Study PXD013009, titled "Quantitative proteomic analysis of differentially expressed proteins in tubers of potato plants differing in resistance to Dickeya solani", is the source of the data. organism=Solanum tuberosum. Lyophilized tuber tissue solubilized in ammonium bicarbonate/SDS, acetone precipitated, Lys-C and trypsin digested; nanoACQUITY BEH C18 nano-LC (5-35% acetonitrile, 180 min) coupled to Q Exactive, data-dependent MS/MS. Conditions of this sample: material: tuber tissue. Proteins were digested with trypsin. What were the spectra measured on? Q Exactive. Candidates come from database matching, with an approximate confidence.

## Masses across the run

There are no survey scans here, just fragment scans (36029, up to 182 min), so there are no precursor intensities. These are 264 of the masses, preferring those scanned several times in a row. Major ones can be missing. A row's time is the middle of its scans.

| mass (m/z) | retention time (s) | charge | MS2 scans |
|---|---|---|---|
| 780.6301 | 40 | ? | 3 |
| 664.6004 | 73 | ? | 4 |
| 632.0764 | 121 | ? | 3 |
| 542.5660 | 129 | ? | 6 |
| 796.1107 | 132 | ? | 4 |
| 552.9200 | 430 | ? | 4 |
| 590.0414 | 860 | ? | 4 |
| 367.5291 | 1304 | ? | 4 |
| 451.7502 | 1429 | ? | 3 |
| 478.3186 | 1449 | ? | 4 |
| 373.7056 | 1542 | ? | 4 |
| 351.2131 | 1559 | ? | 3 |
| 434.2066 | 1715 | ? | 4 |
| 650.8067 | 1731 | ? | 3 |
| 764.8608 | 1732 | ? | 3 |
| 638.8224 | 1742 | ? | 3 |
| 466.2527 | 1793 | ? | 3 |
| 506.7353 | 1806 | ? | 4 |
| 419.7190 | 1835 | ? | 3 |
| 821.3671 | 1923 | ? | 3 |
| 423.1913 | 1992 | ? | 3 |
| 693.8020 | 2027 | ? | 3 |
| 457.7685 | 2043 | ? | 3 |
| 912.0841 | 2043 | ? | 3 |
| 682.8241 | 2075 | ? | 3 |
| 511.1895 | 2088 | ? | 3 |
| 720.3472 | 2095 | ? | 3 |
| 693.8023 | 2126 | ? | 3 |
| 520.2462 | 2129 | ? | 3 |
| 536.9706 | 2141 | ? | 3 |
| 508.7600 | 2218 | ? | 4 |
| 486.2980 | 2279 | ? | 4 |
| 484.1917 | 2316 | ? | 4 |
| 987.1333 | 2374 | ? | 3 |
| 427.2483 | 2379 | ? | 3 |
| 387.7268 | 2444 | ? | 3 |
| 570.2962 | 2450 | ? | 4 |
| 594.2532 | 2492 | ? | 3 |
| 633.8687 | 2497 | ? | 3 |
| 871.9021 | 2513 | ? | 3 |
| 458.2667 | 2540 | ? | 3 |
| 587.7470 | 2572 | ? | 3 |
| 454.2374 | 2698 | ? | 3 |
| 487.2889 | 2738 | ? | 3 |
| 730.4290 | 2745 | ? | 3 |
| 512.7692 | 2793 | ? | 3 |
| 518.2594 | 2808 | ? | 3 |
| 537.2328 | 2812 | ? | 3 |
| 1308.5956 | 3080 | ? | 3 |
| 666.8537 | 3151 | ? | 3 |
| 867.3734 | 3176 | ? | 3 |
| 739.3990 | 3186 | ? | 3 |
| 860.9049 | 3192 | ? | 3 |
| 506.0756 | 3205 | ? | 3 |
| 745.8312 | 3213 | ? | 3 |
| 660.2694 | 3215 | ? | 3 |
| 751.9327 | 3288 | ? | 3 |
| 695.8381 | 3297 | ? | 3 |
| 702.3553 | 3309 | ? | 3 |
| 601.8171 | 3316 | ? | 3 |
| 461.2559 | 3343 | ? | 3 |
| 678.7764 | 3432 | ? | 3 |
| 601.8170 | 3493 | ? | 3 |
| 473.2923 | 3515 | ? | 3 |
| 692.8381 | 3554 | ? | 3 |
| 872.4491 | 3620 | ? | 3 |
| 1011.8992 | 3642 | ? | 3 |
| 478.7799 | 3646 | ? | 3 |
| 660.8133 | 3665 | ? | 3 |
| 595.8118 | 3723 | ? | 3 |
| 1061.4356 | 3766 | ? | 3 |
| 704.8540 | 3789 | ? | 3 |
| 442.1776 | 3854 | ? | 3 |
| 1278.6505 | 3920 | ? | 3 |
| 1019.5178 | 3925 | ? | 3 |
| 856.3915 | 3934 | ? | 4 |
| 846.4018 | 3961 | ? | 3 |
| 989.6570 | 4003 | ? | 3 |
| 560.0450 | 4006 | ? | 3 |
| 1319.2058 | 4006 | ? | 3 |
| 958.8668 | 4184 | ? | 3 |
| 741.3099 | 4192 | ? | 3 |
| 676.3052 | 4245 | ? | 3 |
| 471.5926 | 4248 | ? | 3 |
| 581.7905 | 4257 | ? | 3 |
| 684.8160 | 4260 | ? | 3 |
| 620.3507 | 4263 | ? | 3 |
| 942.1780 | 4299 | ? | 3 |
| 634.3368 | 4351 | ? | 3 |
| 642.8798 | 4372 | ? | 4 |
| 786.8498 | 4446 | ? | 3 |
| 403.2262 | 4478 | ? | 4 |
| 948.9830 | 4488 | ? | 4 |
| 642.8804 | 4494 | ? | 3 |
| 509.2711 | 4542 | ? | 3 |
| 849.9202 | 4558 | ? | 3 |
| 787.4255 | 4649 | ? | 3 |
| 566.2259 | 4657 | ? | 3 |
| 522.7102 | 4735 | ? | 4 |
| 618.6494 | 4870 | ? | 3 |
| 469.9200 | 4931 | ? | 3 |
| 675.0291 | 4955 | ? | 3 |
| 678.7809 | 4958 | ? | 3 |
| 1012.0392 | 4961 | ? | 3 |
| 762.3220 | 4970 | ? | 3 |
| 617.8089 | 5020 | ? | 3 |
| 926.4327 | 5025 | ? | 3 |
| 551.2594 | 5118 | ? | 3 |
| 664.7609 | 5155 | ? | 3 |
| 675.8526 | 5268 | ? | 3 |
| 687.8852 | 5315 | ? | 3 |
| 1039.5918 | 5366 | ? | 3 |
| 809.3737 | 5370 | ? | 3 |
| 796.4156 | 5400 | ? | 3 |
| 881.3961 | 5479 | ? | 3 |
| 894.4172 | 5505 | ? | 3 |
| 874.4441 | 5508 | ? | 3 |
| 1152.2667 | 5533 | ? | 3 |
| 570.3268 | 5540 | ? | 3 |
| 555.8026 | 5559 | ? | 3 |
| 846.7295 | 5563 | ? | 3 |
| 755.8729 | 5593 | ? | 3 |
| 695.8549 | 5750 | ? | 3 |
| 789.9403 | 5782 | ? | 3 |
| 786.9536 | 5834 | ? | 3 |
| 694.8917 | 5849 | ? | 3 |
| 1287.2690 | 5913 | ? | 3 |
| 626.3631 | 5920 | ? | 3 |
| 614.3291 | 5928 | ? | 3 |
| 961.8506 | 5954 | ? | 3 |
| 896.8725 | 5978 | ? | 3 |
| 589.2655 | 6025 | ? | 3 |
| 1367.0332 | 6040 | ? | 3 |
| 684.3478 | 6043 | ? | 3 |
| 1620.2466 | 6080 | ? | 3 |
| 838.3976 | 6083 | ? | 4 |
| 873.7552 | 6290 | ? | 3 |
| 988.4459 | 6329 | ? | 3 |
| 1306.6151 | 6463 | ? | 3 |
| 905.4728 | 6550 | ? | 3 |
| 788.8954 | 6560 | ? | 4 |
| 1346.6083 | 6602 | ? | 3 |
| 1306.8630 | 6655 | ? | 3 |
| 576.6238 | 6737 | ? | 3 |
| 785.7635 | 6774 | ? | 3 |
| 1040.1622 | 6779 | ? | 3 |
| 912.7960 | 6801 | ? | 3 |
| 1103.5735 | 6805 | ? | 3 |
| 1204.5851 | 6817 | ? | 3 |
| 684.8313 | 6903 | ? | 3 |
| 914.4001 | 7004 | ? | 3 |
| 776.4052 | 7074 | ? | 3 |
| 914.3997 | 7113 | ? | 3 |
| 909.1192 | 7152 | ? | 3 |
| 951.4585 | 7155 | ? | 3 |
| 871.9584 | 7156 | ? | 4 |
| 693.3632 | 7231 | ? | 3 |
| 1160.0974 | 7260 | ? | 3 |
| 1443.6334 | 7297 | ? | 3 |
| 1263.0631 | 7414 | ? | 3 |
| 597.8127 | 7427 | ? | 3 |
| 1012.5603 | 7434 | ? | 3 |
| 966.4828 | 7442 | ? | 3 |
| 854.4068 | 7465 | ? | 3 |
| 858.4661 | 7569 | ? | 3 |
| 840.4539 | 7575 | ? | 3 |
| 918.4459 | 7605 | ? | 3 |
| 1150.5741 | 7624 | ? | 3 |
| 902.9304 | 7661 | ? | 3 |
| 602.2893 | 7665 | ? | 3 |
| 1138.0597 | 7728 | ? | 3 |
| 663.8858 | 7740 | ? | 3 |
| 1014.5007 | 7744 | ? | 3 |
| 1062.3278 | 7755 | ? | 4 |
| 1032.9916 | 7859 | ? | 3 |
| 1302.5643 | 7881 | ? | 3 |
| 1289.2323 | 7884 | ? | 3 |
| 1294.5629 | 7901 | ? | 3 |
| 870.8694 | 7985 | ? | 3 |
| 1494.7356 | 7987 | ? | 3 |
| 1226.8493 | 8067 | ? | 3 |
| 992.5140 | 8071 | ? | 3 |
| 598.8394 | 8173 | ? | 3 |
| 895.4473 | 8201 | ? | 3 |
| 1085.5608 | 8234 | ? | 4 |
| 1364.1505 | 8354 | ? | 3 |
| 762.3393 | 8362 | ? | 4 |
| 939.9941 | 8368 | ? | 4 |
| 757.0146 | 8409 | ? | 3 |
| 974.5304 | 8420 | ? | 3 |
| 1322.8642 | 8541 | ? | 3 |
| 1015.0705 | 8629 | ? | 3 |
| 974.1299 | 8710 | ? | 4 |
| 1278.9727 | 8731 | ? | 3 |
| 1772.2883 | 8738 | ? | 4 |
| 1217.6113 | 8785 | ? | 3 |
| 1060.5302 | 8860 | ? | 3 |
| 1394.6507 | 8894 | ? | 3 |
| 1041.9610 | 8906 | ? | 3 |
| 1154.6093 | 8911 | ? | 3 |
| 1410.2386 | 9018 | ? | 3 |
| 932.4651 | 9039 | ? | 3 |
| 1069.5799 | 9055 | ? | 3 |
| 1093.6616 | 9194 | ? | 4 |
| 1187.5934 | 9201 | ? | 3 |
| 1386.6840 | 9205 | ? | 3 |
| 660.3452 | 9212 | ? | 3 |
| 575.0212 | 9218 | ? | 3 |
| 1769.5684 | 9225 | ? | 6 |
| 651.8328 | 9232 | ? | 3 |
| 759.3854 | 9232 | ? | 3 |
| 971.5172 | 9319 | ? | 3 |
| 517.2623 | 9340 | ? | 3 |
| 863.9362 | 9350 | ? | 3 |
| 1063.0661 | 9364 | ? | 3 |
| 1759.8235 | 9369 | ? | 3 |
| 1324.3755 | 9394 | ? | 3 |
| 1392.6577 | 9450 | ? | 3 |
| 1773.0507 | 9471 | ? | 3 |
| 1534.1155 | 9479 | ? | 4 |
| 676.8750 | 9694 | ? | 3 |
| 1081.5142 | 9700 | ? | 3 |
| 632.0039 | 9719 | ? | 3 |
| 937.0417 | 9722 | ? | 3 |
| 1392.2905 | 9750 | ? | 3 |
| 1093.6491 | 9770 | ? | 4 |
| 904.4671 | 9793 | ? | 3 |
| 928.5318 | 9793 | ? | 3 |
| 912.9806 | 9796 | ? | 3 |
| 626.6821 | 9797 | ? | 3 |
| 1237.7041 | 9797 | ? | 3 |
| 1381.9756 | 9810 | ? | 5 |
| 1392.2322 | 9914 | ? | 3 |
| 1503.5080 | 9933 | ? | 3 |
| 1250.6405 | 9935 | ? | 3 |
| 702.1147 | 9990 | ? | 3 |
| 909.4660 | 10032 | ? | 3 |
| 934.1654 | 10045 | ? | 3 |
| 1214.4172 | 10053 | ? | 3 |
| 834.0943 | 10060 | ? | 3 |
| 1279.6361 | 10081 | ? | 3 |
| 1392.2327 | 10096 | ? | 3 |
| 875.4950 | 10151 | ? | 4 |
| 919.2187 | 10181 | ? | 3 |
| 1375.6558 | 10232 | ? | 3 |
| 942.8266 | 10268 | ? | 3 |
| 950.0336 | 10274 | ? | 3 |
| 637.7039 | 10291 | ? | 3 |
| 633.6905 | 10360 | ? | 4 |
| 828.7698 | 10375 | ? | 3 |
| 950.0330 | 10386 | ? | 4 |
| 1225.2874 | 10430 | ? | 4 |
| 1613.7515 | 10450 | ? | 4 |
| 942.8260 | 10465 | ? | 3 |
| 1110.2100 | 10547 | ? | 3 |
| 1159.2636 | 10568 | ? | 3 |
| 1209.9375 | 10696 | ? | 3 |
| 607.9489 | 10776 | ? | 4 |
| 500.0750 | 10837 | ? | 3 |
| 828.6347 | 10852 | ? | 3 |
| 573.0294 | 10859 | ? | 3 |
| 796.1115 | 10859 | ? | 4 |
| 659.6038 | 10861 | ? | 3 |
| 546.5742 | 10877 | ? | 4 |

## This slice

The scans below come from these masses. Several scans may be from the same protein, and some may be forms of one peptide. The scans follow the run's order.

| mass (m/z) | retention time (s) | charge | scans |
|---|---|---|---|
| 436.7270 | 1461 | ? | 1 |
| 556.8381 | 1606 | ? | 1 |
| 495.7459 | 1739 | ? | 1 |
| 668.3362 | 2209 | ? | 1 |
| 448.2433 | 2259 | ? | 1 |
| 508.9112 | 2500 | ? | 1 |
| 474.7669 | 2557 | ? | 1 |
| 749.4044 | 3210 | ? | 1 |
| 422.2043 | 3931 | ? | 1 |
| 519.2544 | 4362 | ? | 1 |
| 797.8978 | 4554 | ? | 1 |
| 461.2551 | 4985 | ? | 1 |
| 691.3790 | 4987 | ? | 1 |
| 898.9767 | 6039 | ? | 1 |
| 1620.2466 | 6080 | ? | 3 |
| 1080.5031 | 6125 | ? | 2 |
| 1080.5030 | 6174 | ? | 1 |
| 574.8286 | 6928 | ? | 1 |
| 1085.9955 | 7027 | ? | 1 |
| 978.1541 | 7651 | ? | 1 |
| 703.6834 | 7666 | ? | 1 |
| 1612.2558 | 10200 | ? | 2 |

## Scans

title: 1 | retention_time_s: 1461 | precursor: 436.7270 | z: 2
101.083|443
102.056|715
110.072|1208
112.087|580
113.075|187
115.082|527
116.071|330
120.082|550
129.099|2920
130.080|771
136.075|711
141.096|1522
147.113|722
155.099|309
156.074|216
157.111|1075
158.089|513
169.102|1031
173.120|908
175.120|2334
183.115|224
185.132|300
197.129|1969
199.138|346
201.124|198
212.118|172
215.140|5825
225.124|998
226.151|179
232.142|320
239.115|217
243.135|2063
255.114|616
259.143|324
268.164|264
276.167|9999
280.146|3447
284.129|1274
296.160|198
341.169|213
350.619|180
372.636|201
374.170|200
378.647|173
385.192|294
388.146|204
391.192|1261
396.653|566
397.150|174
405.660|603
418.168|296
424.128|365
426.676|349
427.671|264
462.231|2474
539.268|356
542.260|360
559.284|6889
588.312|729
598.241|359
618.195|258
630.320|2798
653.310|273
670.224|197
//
Ions assigned: 175.12 -> y1, 276.17 -> y2, 391.19 -> y3, 462.23 -> y4, 559.28 -> y5, 280.15 -> y5^2+, 630.32 -> y6, 243.14 -> b2, 259.14 -> y2-NH3, 374.17 -> y3-NH3, 542.26 -> y5-NH3, 225.12 -> b2-H2O, 296.16 -> b3-H2O, 102.06 -> a1, 215.14 -> a2, 112.09 -> Imm-R-NH3
Best hit: ELAPADTR - 0.99
Protein: UBA and UBX domain-containing protein (KY290_014753, A0ABQ7VQG1)

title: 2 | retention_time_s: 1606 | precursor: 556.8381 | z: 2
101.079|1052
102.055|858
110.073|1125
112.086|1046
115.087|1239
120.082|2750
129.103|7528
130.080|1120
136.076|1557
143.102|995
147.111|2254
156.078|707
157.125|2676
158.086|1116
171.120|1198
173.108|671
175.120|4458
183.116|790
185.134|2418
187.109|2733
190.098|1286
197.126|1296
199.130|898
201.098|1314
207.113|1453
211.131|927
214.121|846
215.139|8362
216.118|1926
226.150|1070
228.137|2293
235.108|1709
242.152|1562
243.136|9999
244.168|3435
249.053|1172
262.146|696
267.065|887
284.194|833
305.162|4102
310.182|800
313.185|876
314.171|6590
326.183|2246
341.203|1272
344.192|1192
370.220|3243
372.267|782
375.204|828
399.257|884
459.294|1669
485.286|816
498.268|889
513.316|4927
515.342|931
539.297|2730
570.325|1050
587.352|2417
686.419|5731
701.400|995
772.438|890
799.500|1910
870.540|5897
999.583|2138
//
Ions assigned: 147.11 -> y1, 244.17 -> y2, 372.27 -> y3, 459.29 -> y4, 587.35 -> y5, 686.42 -> y6, 799.50 -> y7, 870.54 -> y8, 999.58 -> y9, 243.14 -> b2, 314.17 -> b3, 129.10 -> y1-H2O, 570.33 -> y5-NH3, 215.14 -> a2, 313.19 -> internal SKP, 326.18 -> internal QSK-H2O, 344.19 -> internal QSK, 102.06 -> Imm-E
Best hit: IEAIVQSKPK - 0.99
Protein: NADP-dependent oxidoreductase domain-containing protein (KY290_009748, A0ABQ7VVS1)

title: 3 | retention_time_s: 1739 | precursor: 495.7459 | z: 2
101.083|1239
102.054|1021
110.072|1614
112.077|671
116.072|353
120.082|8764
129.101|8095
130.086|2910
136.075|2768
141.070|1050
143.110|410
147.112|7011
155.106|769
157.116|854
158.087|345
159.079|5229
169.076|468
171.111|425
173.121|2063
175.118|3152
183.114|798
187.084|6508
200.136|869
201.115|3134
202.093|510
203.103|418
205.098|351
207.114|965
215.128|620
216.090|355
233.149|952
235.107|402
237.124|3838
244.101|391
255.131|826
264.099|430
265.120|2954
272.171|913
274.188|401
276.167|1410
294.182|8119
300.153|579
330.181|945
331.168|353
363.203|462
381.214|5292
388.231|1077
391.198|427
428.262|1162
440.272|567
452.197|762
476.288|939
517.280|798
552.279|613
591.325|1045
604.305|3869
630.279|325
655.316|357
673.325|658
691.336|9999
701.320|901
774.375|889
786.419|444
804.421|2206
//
Ions assigned: 175.12 -> y1, 274.19 -> y2, 388.23 -> y3, 517.28 -> y4, 604.31 -> y5, 691.34 -> y6, 804.42 -> y7, 300.15 -> b3, 673.33 -> y6-H2O, 786.42 -> y7-H2O, 159.08 -> a2, 102.05 -> Imm-E
Best hit: DALSSENVR - 0.99
Protein: TOG domain-containing protein (KY290_035709, A0ABQ7TQW2)

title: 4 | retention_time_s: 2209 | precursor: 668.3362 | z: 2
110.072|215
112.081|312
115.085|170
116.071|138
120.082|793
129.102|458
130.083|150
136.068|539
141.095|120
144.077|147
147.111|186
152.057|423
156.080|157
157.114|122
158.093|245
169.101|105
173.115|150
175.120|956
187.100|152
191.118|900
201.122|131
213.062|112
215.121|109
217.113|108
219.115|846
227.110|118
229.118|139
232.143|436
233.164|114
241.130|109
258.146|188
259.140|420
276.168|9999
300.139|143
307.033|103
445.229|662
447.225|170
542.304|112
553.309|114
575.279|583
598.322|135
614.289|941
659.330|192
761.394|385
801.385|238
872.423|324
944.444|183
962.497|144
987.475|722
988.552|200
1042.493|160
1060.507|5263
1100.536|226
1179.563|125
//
Ions assigned: 175.12 -> y1, 276.17 -> y2, 575.28 -> y5, 445.23 -> y8^2+, 219.12 -> b2, 447.23 -> b4, 761.39 -> b7, 1060.51 -> b10, 158.09 -> y1-NH3, 259.14 -> y2-NH3, 801.39 -> y7-NH3, 872.42 -> y8-NH3, 1100.54 -> y10-NH3, 1042.49 -> b10-H2O, 191.12 -> a2, 659.33 -> precursor-H2O^2+, 201.12 -> internal ID-CO, 229.12 -> internal ID, 120.08 -> Imm-F
Best hit: AFIDASRPSDTR - 0.90
Protein: UBA and UBX domain-containing protein (KY290_014753, A0ABQ7VQG1)

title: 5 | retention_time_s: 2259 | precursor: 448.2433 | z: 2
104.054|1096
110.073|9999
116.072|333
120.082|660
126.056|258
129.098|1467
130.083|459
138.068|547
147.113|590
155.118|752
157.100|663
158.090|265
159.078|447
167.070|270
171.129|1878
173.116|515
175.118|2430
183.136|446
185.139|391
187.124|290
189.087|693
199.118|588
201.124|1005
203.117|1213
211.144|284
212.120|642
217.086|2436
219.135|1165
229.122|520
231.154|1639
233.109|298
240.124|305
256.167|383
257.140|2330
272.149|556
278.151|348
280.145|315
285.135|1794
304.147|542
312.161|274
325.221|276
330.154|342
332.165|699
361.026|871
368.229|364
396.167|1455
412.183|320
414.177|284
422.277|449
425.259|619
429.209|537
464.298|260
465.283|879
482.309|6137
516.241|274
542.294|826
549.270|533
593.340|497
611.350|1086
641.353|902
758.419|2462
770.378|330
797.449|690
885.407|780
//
Ions assigned: 175.12 -> y1, 482.31 -> y4, 611.35 -> y5, 758.42 -> y6, 285.14 -> b2, 414.18 -> b3, 158.09 -> y1-NH3, 368.23 -> y3-NH3, 464.30 -> y4-H2O, 465.28 -> y4-NH3, 593.34 -> y5-H2O, 396.17 -> b3-H2O, 257.14 -> a2, 211.14 -> internal PL, 110.07 -> Imm-H, 120.08 -> Imm-F
Best hit: HFEPPLR - 0.98
Protein: TOG domain-containing protein (KY290_035709, A0ABQ7TQW2)

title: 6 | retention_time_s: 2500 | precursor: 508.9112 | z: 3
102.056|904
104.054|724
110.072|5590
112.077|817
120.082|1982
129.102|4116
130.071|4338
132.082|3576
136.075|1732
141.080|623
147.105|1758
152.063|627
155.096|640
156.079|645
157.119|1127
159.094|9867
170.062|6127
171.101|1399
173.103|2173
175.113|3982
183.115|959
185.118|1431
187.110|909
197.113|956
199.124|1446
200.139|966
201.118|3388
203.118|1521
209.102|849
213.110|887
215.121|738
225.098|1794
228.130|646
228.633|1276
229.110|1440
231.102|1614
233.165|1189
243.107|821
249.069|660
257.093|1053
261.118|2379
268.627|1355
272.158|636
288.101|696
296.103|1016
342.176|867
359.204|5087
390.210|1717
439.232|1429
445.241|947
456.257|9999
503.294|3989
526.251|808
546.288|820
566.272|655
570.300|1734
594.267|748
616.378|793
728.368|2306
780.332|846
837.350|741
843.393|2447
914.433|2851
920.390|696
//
Ions assigned: 359.20 -> y3, 456.26 -> y4, 228.63 -> y4^2+, 570.30 -> y5, 728.37 -> y7, 843.39 -> y8, 914.43 -> y9, 526.25 -> y10^2+, 342.18 -> y3-NH3, 171.10 -> y3-H2O^2+, 439.23 -> y4-NH3, 110.07 -> Imm-H, 159.09 -> Imm-W
Best hit: WSLSHADGTNPPSR - 0.99
Protein: TOG domain-containing protein (KY290_035709, A0ABQ7TQW2)

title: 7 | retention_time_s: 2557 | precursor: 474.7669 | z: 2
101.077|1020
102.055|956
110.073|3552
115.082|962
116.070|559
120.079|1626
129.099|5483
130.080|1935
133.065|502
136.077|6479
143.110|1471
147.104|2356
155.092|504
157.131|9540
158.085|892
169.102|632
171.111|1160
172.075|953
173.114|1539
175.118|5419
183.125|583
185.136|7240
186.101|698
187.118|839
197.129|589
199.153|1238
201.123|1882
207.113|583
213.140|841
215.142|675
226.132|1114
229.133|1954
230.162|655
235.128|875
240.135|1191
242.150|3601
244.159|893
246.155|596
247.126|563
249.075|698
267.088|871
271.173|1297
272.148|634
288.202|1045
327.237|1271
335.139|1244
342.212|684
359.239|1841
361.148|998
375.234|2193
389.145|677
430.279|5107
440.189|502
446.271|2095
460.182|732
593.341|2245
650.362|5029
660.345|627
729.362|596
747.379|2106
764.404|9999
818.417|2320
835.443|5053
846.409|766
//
Ions assigned: 175.12 -> y1, 288.20 -> y2, 359.24 -> y3, 430.28 -> y4, 593.34 -> y5, 650.36 -> y6, 764.40 -> y7, 835.44 -> y8, 342.21 -> y3-NH3, 747.38 -> y7-NH3, 818.42 -> y8-NH3, 157.13 -> a2, 271.17 -> a3, 136.08 -> Imm-Y
Best hit: LANGYAALR - 0.99
Protein: TOG domain-containing protein (KY290_035709, A0ABQ7TQW2)

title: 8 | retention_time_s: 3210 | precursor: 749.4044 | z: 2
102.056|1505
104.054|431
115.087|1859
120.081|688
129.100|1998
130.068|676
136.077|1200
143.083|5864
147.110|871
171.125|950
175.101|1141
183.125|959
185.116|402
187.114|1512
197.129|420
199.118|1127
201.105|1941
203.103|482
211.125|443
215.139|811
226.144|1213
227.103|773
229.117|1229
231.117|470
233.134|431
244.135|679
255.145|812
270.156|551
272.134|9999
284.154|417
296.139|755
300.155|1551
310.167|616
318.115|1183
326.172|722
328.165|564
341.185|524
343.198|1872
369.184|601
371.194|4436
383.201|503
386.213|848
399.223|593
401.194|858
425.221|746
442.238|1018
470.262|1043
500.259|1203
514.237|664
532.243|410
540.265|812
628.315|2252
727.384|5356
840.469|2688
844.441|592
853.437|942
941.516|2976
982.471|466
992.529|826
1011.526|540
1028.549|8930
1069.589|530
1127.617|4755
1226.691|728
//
Ions assigned: 386.21 -> y3, 500.26 -> y4, 628.32 -> y5, 727.38 -> y6, 840.47 -> y7, 941.52 -> y8, 1028.55 -> y9, 1127.62 -> y10, 1226.69 -> y11, 143.08 -> b2, 371.19 -> b4, 470.26 -> b5, 255.15 -> y2-NH3, 369.18 -> y3-NH3, 1011.53 -> y9-NH3, 115.09 -> a2, 343.20 -> a4, 197.13 -> internal TI-H2O, 215.14 -> internal TI, 229.12 -> internal EV, 300.16 -> internal AEV, 399.22 -> internal AEVV, 102.06 -> Imm-E
Best hit: AAEVVSTIVQNNPR - 0.99
Protein: TOG domain-containing protein (KY290_035709, A0ABQ7TQW2)

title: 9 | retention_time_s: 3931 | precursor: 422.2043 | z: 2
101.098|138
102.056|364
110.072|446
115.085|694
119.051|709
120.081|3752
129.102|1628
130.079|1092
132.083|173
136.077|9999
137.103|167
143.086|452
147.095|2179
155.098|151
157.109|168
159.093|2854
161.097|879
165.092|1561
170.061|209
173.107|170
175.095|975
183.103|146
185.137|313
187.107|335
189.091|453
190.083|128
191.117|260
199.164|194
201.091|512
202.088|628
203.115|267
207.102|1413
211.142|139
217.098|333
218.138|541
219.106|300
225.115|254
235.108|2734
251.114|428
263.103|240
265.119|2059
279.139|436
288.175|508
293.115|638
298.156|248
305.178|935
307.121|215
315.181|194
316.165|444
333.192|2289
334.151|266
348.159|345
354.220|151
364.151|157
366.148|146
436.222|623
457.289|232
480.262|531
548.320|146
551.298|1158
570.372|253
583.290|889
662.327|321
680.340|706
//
Ions assigned: nothing assigned
Best hit: unassigned

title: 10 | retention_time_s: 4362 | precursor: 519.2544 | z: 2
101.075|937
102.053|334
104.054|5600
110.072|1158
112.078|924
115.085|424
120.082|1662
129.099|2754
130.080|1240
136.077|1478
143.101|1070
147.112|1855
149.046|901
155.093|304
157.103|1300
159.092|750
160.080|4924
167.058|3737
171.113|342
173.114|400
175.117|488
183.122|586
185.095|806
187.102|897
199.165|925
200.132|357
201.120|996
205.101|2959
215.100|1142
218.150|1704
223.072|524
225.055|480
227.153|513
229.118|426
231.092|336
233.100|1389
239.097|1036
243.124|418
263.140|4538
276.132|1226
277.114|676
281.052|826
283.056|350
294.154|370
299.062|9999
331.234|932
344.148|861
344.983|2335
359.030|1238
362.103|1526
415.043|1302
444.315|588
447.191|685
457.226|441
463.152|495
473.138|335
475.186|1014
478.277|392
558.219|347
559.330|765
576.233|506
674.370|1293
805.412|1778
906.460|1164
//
Ions assigned: 147.11 -> y1, 218.15 -> y2, 331.23 -> y3, 444.32 -> y4, 674.37 -> y6, 805.41 -> y7, 906.46 -> y8, 205.10 -> a2, 362.10 -> internal MDD, 457.23 -> internal DDLI, 463.15 -> internal TMDD, 475.19 -> internal MDDL, 104.05 -> Imm-M
Best hit: MTMDDLIAK - 0.99
Protein: MPN domain-containing protein (KY290_029567, A0ABQ7UL37)

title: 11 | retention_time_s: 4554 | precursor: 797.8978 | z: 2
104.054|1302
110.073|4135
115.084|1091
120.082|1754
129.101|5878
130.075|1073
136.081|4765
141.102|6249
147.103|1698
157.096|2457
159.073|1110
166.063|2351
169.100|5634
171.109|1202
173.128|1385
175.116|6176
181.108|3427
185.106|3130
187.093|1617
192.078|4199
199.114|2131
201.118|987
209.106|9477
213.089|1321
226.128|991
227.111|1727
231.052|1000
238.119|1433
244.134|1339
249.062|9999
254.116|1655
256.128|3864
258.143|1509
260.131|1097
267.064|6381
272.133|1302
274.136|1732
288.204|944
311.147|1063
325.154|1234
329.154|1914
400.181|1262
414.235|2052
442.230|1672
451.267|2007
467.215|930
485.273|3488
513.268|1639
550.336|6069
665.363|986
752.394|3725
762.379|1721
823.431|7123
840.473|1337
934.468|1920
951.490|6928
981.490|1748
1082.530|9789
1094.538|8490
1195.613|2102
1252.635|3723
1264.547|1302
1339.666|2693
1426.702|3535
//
Ions assigned: 288.20 -> y2, 451.27 -> y3, 550.34 -> y4, 665.36 -> y5, 752.39 -> y6, 823.43 -> y7, 951.49 -> y8, 1082.53 -> y9, 1195.61 -> y10, 1252.64 -> y11, 1339.67 -> y12, 1426.70 -> y13, 762.38 -> y14^2+, 256.13 -> b3, 400.18 -> b5, 513.27 -> b6, 934.47 -> y8-NH3, 238.12 -> b3-H2O, 325.15 -> b4-H2O, 141.10 -> a2, 485.27 -> a6, 258.14 -> internal SGL, 442.23 -> internal PSSGL, 104.05 -> Imm-M
Best hit: APSSGLMQASDVYIR - 0.99
Protein: ATP-dependent Clp protease proteolytic subunit (KY290_004163, A0ABQ7WVH4)

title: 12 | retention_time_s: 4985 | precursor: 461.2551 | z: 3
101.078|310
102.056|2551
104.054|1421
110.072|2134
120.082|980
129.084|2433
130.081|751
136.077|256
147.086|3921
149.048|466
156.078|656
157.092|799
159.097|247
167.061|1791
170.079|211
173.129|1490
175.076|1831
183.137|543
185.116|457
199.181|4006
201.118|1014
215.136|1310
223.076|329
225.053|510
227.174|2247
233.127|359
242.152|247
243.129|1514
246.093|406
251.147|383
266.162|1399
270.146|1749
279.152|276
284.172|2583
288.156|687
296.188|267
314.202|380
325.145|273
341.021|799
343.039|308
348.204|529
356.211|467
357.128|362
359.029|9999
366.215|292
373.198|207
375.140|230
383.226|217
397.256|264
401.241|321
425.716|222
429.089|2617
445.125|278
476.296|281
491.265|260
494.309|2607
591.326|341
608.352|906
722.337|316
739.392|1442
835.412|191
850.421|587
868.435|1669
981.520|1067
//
Ions assigned: 284.17 -> y2, 397.26 -> y3, 494.31 -> y4, 608.35 -> y5, 739.39 -> y6, 868.44 -> y7, 981.52 -> y8, 491.27 -> y8^2+, 288.16 -> b3, 401.24 -> b4, 266.16 -> y2-H2O, 476.30 -> y4-H2O, 591.33 -> y5-NH3, 850.42 -> y7-H2O, 425.72 -> y7-H2O^2+, 270.15 -> b3-H2O, 383.23 -> b4-H2O, 348.20 -> internal PIH, 102.06 -> Imm-E, 104.05 -> Imm-M, 110.07 -> Imm-H
Best hit: SSLLLEMNPIHK - 0.99
Protein: glutathione transferase (KY290_032142, A0ABQ7UBX3)

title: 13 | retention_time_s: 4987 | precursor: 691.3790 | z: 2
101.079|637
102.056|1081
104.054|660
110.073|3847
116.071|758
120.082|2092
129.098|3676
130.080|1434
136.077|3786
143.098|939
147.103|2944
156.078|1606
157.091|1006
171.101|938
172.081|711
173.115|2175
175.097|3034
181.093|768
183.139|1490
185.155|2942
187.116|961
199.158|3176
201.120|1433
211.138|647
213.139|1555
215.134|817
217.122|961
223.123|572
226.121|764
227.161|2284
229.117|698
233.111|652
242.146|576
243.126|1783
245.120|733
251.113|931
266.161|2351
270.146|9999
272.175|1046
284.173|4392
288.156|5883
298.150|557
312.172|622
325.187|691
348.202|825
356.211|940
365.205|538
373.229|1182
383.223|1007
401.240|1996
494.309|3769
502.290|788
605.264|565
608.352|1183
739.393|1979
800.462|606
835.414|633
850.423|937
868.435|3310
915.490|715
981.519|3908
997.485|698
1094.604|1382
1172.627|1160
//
Same neutral mass as scan 12, in a different charge state and at about the same time. The peaks in common include scan 12's b3, b4, y2, y4, y5, y6, y7 and y8.
Ions assigned: 284.17 -> y2, 494.31 -> y4, 608.35 -> y5, 739.39 -> y6, 868.44 -> y7, 981.52 -> y8, 1094.60 -> y9, 288.16 -> b3, 401.24 -> b4, 266.16 -> y2-H2O, 850.42 -> y7-H2O, 270.15 -> b3-H2O, 325.19 -> internal NPI, 348.20 -> internal PIH, 102.06 -> Imm-E, 104.05 -> Imm-M, 110.07 -> Imm-H
Best hit: SSLLLEMNPIHK - 0.99
Protein: glutathione transferase (KY290_032142, A0ABQ7UBX3)

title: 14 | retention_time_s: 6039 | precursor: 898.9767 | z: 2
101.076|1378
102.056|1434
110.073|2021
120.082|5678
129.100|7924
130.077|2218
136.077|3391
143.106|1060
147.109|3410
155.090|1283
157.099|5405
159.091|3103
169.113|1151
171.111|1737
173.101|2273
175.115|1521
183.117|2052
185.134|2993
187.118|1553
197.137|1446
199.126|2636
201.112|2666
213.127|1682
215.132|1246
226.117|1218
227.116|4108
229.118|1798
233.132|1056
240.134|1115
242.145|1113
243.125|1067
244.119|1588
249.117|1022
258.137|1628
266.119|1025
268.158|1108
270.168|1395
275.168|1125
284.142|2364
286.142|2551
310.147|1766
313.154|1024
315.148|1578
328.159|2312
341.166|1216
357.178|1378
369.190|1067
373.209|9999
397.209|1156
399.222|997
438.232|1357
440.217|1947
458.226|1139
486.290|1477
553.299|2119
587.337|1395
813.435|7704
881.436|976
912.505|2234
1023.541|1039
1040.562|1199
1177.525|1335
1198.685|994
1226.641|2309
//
Ions assigned: 373.21 -> y3, 486.29 -> y4, 587.34 -> y5, 813.44 -> y7, 912.51 -> y8, 1040.56 -> y9, 1226.64 -> y10, 157.10 -> b2, 286.14 -> b3, 357.18 -> b4, 458.23 -> b5, 1023.54 -> y9-NH3, 440.22 -> b5-H2O, 553.30 -> b6-H2O, 129.10 -> a2, 102.06 -> Imm-E, 159.09 -> Imm-W
Best hit: GVEATLWQVPETLPEK - 0.99
Protein: NAD(P)H dehydrogenase (quinone) (LOC102587173, M1CZA3)

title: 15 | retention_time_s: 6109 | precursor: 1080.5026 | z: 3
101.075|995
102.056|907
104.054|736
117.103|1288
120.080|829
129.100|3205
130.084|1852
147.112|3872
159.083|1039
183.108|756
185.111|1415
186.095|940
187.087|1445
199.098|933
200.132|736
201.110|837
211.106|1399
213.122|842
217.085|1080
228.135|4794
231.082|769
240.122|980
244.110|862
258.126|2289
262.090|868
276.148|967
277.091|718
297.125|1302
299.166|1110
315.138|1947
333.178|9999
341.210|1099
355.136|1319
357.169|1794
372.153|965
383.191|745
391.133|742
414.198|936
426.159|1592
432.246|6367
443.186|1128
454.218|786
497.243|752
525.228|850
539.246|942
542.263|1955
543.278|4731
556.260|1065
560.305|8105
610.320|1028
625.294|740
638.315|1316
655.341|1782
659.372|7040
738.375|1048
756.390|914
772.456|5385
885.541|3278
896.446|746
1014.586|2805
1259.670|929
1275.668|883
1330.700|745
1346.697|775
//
Ions assigned: 147.11 -> y1, 333.18 -> y3, 432.25 -> y4, 560.31 -> y5, 659.37 -> y6, 772.46 -> y7, 885.54 -> y8, 1014.59 -> y9, 1259.67 -> y11, 1330.70 -> y12, 228.14 -> b2, 542.26 -> b5, 655.34 -> b6, 756.39 -> b7, 543.28 -> y5-NH3, 211.11 -> b2-NH3, 525.23 -> b5-NH3, 638.32 -> b6-NH3, 738.38 -> b7-H2O, 896.45 -> b9-H2O, 372.15 -> internal QEN, 414.20 -> internal QVGE, 443.19 -> internal QENA, 102.06 -> Imm-E, 104.05 -> Imm-M
Best hit: VQENALTGTTTEM(+15.99)DDASEANMELLVQVGEK - 0.60; alternatively VQENALTGTTTEMDDASEANM(+15.99)ELLVQVGEK - 0.30
Protein: Patatin-2-Kuras 3 (pat2-k3, Q42502)

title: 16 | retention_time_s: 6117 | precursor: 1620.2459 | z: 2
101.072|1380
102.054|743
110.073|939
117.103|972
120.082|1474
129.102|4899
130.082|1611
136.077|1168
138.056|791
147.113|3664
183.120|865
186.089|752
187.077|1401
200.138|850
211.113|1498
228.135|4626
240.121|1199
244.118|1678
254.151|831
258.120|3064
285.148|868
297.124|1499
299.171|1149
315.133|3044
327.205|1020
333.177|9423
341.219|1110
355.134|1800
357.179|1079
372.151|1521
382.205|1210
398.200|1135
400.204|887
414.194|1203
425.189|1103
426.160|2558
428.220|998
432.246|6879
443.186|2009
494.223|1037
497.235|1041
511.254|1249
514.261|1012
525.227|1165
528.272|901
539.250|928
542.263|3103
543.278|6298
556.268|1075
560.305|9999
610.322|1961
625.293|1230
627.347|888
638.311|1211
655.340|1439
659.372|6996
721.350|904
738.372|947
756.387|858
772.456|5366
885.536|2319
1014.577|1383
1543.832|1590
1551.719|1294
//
Ions assigned: 147.11 -> y1, 333.18 -> y3, 432.25 -> y4, 560.31 -> y5, 659.37 -> y6, 772.46 -> y7, 885.54 -> y8, 1014.58 -> y9, 228.14 -> b2, 357.18 -> b3, 542.26 -> b5, 655.34 -> b6, 756.39 -> b7, 129.10 -> y1-H2O, 543.28 -> y5-NH3, 525.23 -> b5-NH3, 638.31 -> b6-NH3, 738.37 -> b7-H2O, 200.14 -> a2, 514.26 -> a5, 627.35 -> a6, 186.09 -> internal NA, 299.17 -> internal NAL, 327.21 -> internal VQV, 341.22 -> internal LVQ, 372.15 -> internal QEN, 443.19 -> internal QENA, 101.07 -> Imm-Q, 102.05 -> Imm-E
Best hit: VQENALTGTTTEM(+15.99)DDASEANMELLVQVGEK - 0.75; alternatively VQENALTGTTTEMDDASEANM(+15.99)ELLVQVGEK - 0.15
Protein: Patatin-2-Kuras 3 (pat2-k3, Q42502)

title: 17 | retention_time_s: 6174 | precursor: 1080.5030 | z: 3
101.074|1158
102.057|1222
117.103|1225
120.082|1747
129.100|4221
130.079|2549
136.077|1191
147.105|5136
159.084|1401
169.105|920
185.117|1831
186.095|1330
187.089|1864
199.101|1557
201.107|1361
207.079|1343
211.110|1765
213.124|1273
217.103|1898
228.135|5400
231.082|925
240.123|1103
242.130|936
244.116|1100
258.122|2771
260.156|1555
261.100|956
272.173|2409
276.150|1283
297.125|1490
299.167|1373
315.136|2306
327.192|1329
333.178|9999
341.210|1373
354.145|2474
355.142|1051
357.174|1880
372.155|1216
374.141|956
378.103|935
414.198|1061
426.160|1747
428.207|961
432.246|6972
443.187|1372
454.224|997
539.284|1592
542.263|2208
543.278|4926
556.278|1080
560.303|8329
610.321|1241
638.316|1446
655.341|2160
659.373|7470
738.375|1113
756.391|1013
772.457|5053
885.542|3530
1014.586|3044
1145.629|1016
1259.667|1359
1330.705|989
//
Ions assigned: 333.18 -> y3, 432.25 -> y4, 560.30 -> y5, 659.37 -> y6, 772.46 -> y7, 885.54 -> y8, 1014.59 -> y9, 1145.63 -> y10, 1259.67 -> y11, 1330.71 -> y12, 228.14 -> b2, 357.17 -> b3, 542.26 -> b5, 655.34 -> b6, 756.39 -> b7, 543.28 -> y5-NH3, 211.11 -> b2-NH3, 638.32 -> b6-NH3, 738.38 -> b7-H2O, 372.16 -> internal QEN, 414.20 -> internal QVGE, 443.19 -> internal QENA
Best hit: VQENALTGTTTEM(+15.99)DDASEANMELLVQVGEK - 0.99
Protein: Patatin-2-Kuras 3 (pat2-k3, Q42502)

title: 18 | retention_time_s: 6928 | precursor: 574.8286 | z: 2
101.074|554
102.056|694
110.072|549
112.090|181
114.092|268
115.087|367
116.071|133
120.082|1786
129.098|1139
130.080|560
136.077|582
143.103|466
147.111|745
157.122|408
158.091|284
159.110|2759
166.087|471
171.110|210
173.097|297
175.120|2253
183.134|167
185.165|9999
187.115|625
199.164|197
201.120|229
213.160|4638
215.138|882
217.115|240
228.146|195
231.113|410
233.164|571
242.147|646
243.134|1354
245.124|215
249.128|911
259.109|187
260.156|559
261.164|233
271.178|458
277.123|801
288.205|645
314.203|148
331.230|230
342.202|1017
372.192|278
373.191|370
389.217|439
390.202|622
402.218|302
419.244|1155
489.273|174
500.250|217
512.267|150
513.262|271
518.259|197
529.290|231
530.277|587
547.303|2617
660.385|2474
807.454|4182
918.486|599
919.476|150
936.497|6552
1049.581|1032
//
Ions assigned: 175.12 -> y1, 288.21 -> y2, 419.24 -> y3, 547.30 -> y4, 660.39 -> y5, 807.45 -> y6, 936.50 -> y7, 1049.58 -> y8, 213.16 -> b2, 342.20 -> b3, 489.27 -> b4, 158.09 -> y1-NH3, 271.18 -> y2-NH3, 402.22 -> y3-NH3, 529.29 -> y4-H2O, 530.28 -> y4-NH3, 918.49 -> y7-H2O, 919.48 -> y7-NH3, 185.17 -> a2, 215.14 -> internal LE-CO, 243.13 -> internal LE, 372.19 -> internal LEF-H2O, 373.19 -> internal IQM, 389.22 -> internal FIQ, 390.20 -> internal LEF, 518.26 -> internal EFIQ, 102.06 -> Imm-E, 120.08 -> Imm-F
Best hit: VLEFIQMLR - 0.99
Protein: glutathione transferase (KY290_032142, A0ABQ7UBX3)

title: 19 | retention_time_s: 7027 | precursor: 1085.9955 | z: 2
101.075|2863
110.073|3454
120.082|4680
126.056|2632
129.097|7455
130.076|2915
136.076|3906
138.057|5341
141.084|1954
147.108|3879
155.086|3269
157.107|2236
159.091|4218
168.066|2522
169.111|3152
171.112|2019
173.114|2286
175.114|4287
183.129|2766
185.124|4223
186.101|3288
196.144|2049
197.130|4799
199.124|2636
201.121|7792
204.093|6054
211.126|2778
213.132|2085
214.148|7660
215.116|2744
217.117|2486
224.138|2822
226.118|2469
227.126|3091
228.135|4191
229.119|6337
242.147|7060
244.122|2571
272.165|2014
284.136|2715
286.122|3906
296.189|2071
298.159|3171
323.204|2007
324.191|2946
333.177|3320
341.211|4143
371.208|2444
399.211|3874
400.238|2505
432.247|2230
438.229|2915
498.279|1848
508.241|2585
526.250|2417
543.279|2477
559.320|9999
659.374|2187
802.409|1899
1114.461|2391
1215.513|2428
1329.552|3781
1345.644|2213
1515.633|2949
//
Ions assigned: 559.32 -> y5, 802.41 -> y7, 1114.46 -> y9, 1215.51 -> y10, 1329.55 -> y11, 1515.63 -> y12, 242.15 -> b2, 543.28 -> b5, 157.11 -> y1-H2O, 224.14 -> b2-H2O, 323.20 -> b3-H2O, 324.19 -> b3-NH3, 438.23 -> b4-H2O, 526.25 -> b5-NH3, 136.08 -> Imm-Y, 159.09 -> Imm-W
Best hit: QLVDSLWNTC(+45.99)YNEPSSLR - 0.90
Protein: TOG domain-containing protein (KY290_035709, A0ABQ7TQW2)

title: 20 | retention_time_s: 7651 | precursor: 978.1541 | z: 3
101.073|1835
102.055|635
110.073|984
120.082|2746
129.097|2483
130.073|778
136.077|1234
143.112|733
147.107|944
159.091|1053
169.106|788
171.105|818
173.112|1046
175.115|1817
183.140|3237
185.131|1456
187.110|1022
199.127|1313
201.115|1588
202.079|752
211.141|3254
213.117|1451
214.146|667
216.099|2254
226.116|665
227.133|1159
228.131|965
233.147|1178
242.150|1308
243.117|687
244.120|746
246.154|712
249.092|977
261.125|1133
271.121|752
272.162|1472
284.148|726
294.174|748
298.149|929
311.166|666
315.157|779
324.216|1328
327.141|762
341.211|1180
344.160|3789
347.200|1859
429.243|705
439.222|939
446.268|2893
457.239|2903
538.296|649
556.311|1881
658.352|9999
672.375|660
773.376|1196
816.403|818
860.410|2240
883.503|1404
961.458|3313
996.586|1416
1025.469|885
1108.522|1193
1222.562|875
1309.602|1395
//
Ions assigned: 246.15 -> y2, 347.20 -> y3, 446.27 -> y4, 658.35 -> y6, 773.38 -> y7, 860.41 -> y8, 961.46 -> y9, 1108.52 -> y10, 1222.56 -> y11, 1309.60 -> y12, 216.10 -> b2, 344.16 -> b3, 457.24 -> b4, 556.31 -> b5, 816.40 -> b7, 429.24 -> y4-NH3, 439.22 -> b4-H2O, 538.30 -> b5-H2O, 242.15 -> internal QL, 272.16 -> internal VTA, 672.38 -> internal PLLSNF, 102.06 -> Imm-E, 120.08 -> Imm-F
Best hit: SQQLVMEANGLEPLLSNFTSDPDVTAR - 0.99
Protein: TOG domain-containing protein (KY290_035709, A0ABQ7TQW2)

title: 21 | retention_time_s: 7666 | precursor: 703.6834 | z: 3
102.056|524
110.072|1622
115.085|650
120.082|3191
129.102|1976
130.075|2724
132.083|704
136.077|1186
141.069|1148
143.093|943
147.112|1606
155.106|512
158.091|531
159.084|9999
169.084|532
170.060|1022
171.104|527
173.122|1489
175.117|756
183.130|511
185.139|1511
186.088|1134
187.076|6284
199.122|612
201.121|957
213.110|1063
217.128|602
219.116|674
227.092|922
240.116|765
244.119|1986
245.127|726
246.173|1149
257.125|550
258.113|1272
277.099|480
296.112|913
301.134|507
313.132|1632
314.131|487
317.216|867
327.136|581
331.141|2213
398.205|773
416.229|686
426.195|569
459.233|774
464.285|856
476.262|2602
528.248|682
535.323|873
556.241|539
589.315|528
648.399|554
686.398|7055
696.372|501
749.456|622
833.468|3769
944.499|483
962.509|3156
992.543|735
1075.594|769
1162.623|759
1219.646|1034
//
Ions assigned: 147.11 -> y1, 317.22 -> y3, 464.29 -> y4, 535.32 -> y5, 648.40 -> y6, 749.46 -> y7, 992.54 -> y9, 696.37 -> y12^2+, 258.11 -> b3, 129.10 -> y1-H2O, 102.06 -> Imm-E, 110.07 -> Imm-H, 120.08 -> Imm-F, 136.08 -> Imm-Y
Best hit: DAANAFQHYVNETLAFAVK - 0.99
Protein: MPN domain-containing protein (KY290_029567, A0ABQ7UL37)
Another precursor seems to contribute: WGSIEFPLPFGR, 2+, precursor 703.37. Ions: 175.12 -> y1, 331.14 -> b3, 476.26 -> y4, 686.40 -> y6, 833.47 -> y7, 962.51 -> y8, 1075.59 -> y9, 1162.62 -> y10, 1219.65 -> y11

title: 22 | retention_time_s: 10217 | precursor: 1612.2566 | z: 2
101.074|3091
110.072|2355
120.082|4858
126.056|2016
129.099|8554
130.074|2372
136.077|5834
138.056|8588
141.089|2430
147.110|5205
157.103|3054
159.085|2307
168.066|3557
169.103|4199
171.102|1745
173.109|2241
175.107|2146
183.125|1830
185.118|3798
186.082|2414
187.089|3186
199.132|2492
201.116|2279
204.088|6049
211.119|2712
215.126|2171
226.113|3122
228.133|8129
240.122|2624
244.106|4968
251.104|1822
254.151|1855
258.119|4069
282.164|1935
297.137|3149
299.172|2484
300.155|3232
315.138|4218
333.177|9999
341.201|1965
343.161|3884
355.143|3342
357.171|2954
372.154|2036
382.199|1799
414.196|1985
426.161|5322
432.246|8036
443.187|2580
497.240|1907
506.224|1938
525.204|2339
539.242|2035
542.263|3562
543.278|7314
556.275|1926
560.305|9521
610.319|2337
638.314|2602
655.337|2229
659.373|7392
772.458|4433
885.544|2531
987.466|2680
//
Compared with scan 17, the neutral mass is about 15.99 Da lighter. The peaks in common include scan 17's b5, b6, y3, y4, y5, y6, y7 and y8.
Ions assigned: 147.11 -> y1, 333.18 -> y3, 432.25 -> y4, 560.31 -> y5, 659.37 -> y6, 772.46 -> y7, 885.54 -> y8, 228.13 -> b2, 542.26 -> b5, 655.34 -> b6, 543.28 -> y5-NH3, 638.31 -> b6-NH3, 299.17 -> internal NAL, 372.15 -> internal QEN, 414.20 -> internal QVGE, 443.19 -> internal QENA
Best hit: VQENALTGTTTEMDDASEANMELLVQVGEK - 0.90
Protein: Patatin-2-Kuras 3 (pat2-k3, Q42502)

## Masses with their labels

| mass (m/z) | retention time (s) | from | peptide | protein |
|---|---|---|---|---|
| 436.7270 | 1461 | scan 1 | ELAPADTR | UBA and UBX domain-containing protein (A0ABQ7VQG1) |
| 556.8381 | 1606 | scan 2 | IEAIVQSKPK | NADP-dependent oxidoreductase domain-containing protein (A0ABQ7VVS1) |
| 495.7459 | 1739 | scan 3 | DALSSENVR | TOG domain-containing protein (A0ABQ7TQW2) |
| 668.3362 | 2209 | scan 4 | AFIDASRPSDTR | UBA and UBX domain-containing protein (A0ABQ7VQG1) |
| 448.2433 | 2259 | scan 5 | HFEPPLR | TOG domain-containing protein (A0ABQ7TQW2) |
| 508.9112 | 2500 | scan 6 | WSLSHADGTNPPSR | TOG domain-containing protein (A0ABQ7TQW2) |
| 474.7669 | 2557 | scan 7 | LANGYAALR | TOG domain-containing protein (A0ABQ7TQW2) |
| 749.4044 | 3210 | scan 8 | AAEVVSTIVQNNPR | TOG domain-containing protein (A0ABQ7TQW2) |
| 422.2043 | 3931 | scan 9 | unknown | - |
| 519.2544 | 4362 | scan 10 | MTMDDLIAK | MPN domain-containing protein (A0ABQ7UL37) |
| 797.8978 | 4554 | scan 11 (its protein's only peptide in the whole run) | APSSGLMQASDVYIR | ATP-dependent Clp protease proteolytic subunit (A0ABQ7WVH4) (rests on one peptide) |
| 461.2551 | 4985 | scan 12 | SSLLLEMNPIHK | glutathione transferase (A0ABQ7UBX3) |
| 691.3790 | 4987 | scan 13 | SSLLLEMNPIHK | glutathione transferase (A0ABQ7UBX3) |
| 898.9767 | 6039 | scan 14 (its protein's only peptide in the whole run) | GVEATLWQVPETLPEK | NAD(P)H dehydrogenase (quinone) (M1CZA3) (rests on one peptide) |
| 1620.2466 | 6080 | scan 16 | VQENALTGTTTEM(+15.99)DDASEANMELLVQVGEK (site uncertain) | pat2-k3 |
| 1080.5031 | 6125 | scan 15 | VQENALTGTTTEM(+15.99)DDASEANMELLVQVGEK (site uncertain) | pat2-k3 |
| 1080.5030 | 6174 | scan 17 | VQENALTGTTTEM(+15.99)DDASEANMELLVQVGEK | pat2-k3 |
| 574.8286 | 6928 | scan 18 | VLEFIQMLR | glutathione transferase (A0ABQ7UBX3) |
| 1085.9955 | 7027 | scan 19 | QLVDSLWNTC(+45.99)YNEPSSLR | TOG domain-containing protein (A0ABQ7TQW2) |
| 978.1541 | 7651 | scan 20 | SQQLVMEANGLEPLLSNFTSDPDVTAR | TOG domain-containing protein (A0ABQ7TQW2) |
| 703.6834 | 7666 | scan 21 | DAANAFQHYVNETLAFAVK | MPN domain-containing protein (A0ABQ7UL37) |
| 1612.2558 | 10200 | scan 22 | VQENALTGTTTEMDDASEANMELLVQVGEK | pat2-k3 |

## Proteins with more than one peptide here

- Scans 1 and 4: 2 peptides of UBA and UBX domain-containing protein (KY290_014753, A0ABQ7VQG1). These scans cover residues 158-165 and 258-269 of its 304 residues.
- Scans 3, 5, 6, 7, 8, 19 and 20: 7 peptides of TOG domain-containing protein (KY290_035709, A0ABQ7TQW2). These scans cover residues 14-27, 120-160, 183-200, 301-318 and 339-345 of its 397 residues.
- Scans 10 and 21: 2 peptides of MPN domain-containing protein (KY290_029567, A0ABQ7UL37). These scans cover residues 107-115 and 135-153 of its 411 residues.
- Scans 12, 13 and 18: 2 peptides of glutathione transferase (KY290_032142, A0ABQ7UBX3). These scans cover residues 44-55 and 208-216 of its 222 residues.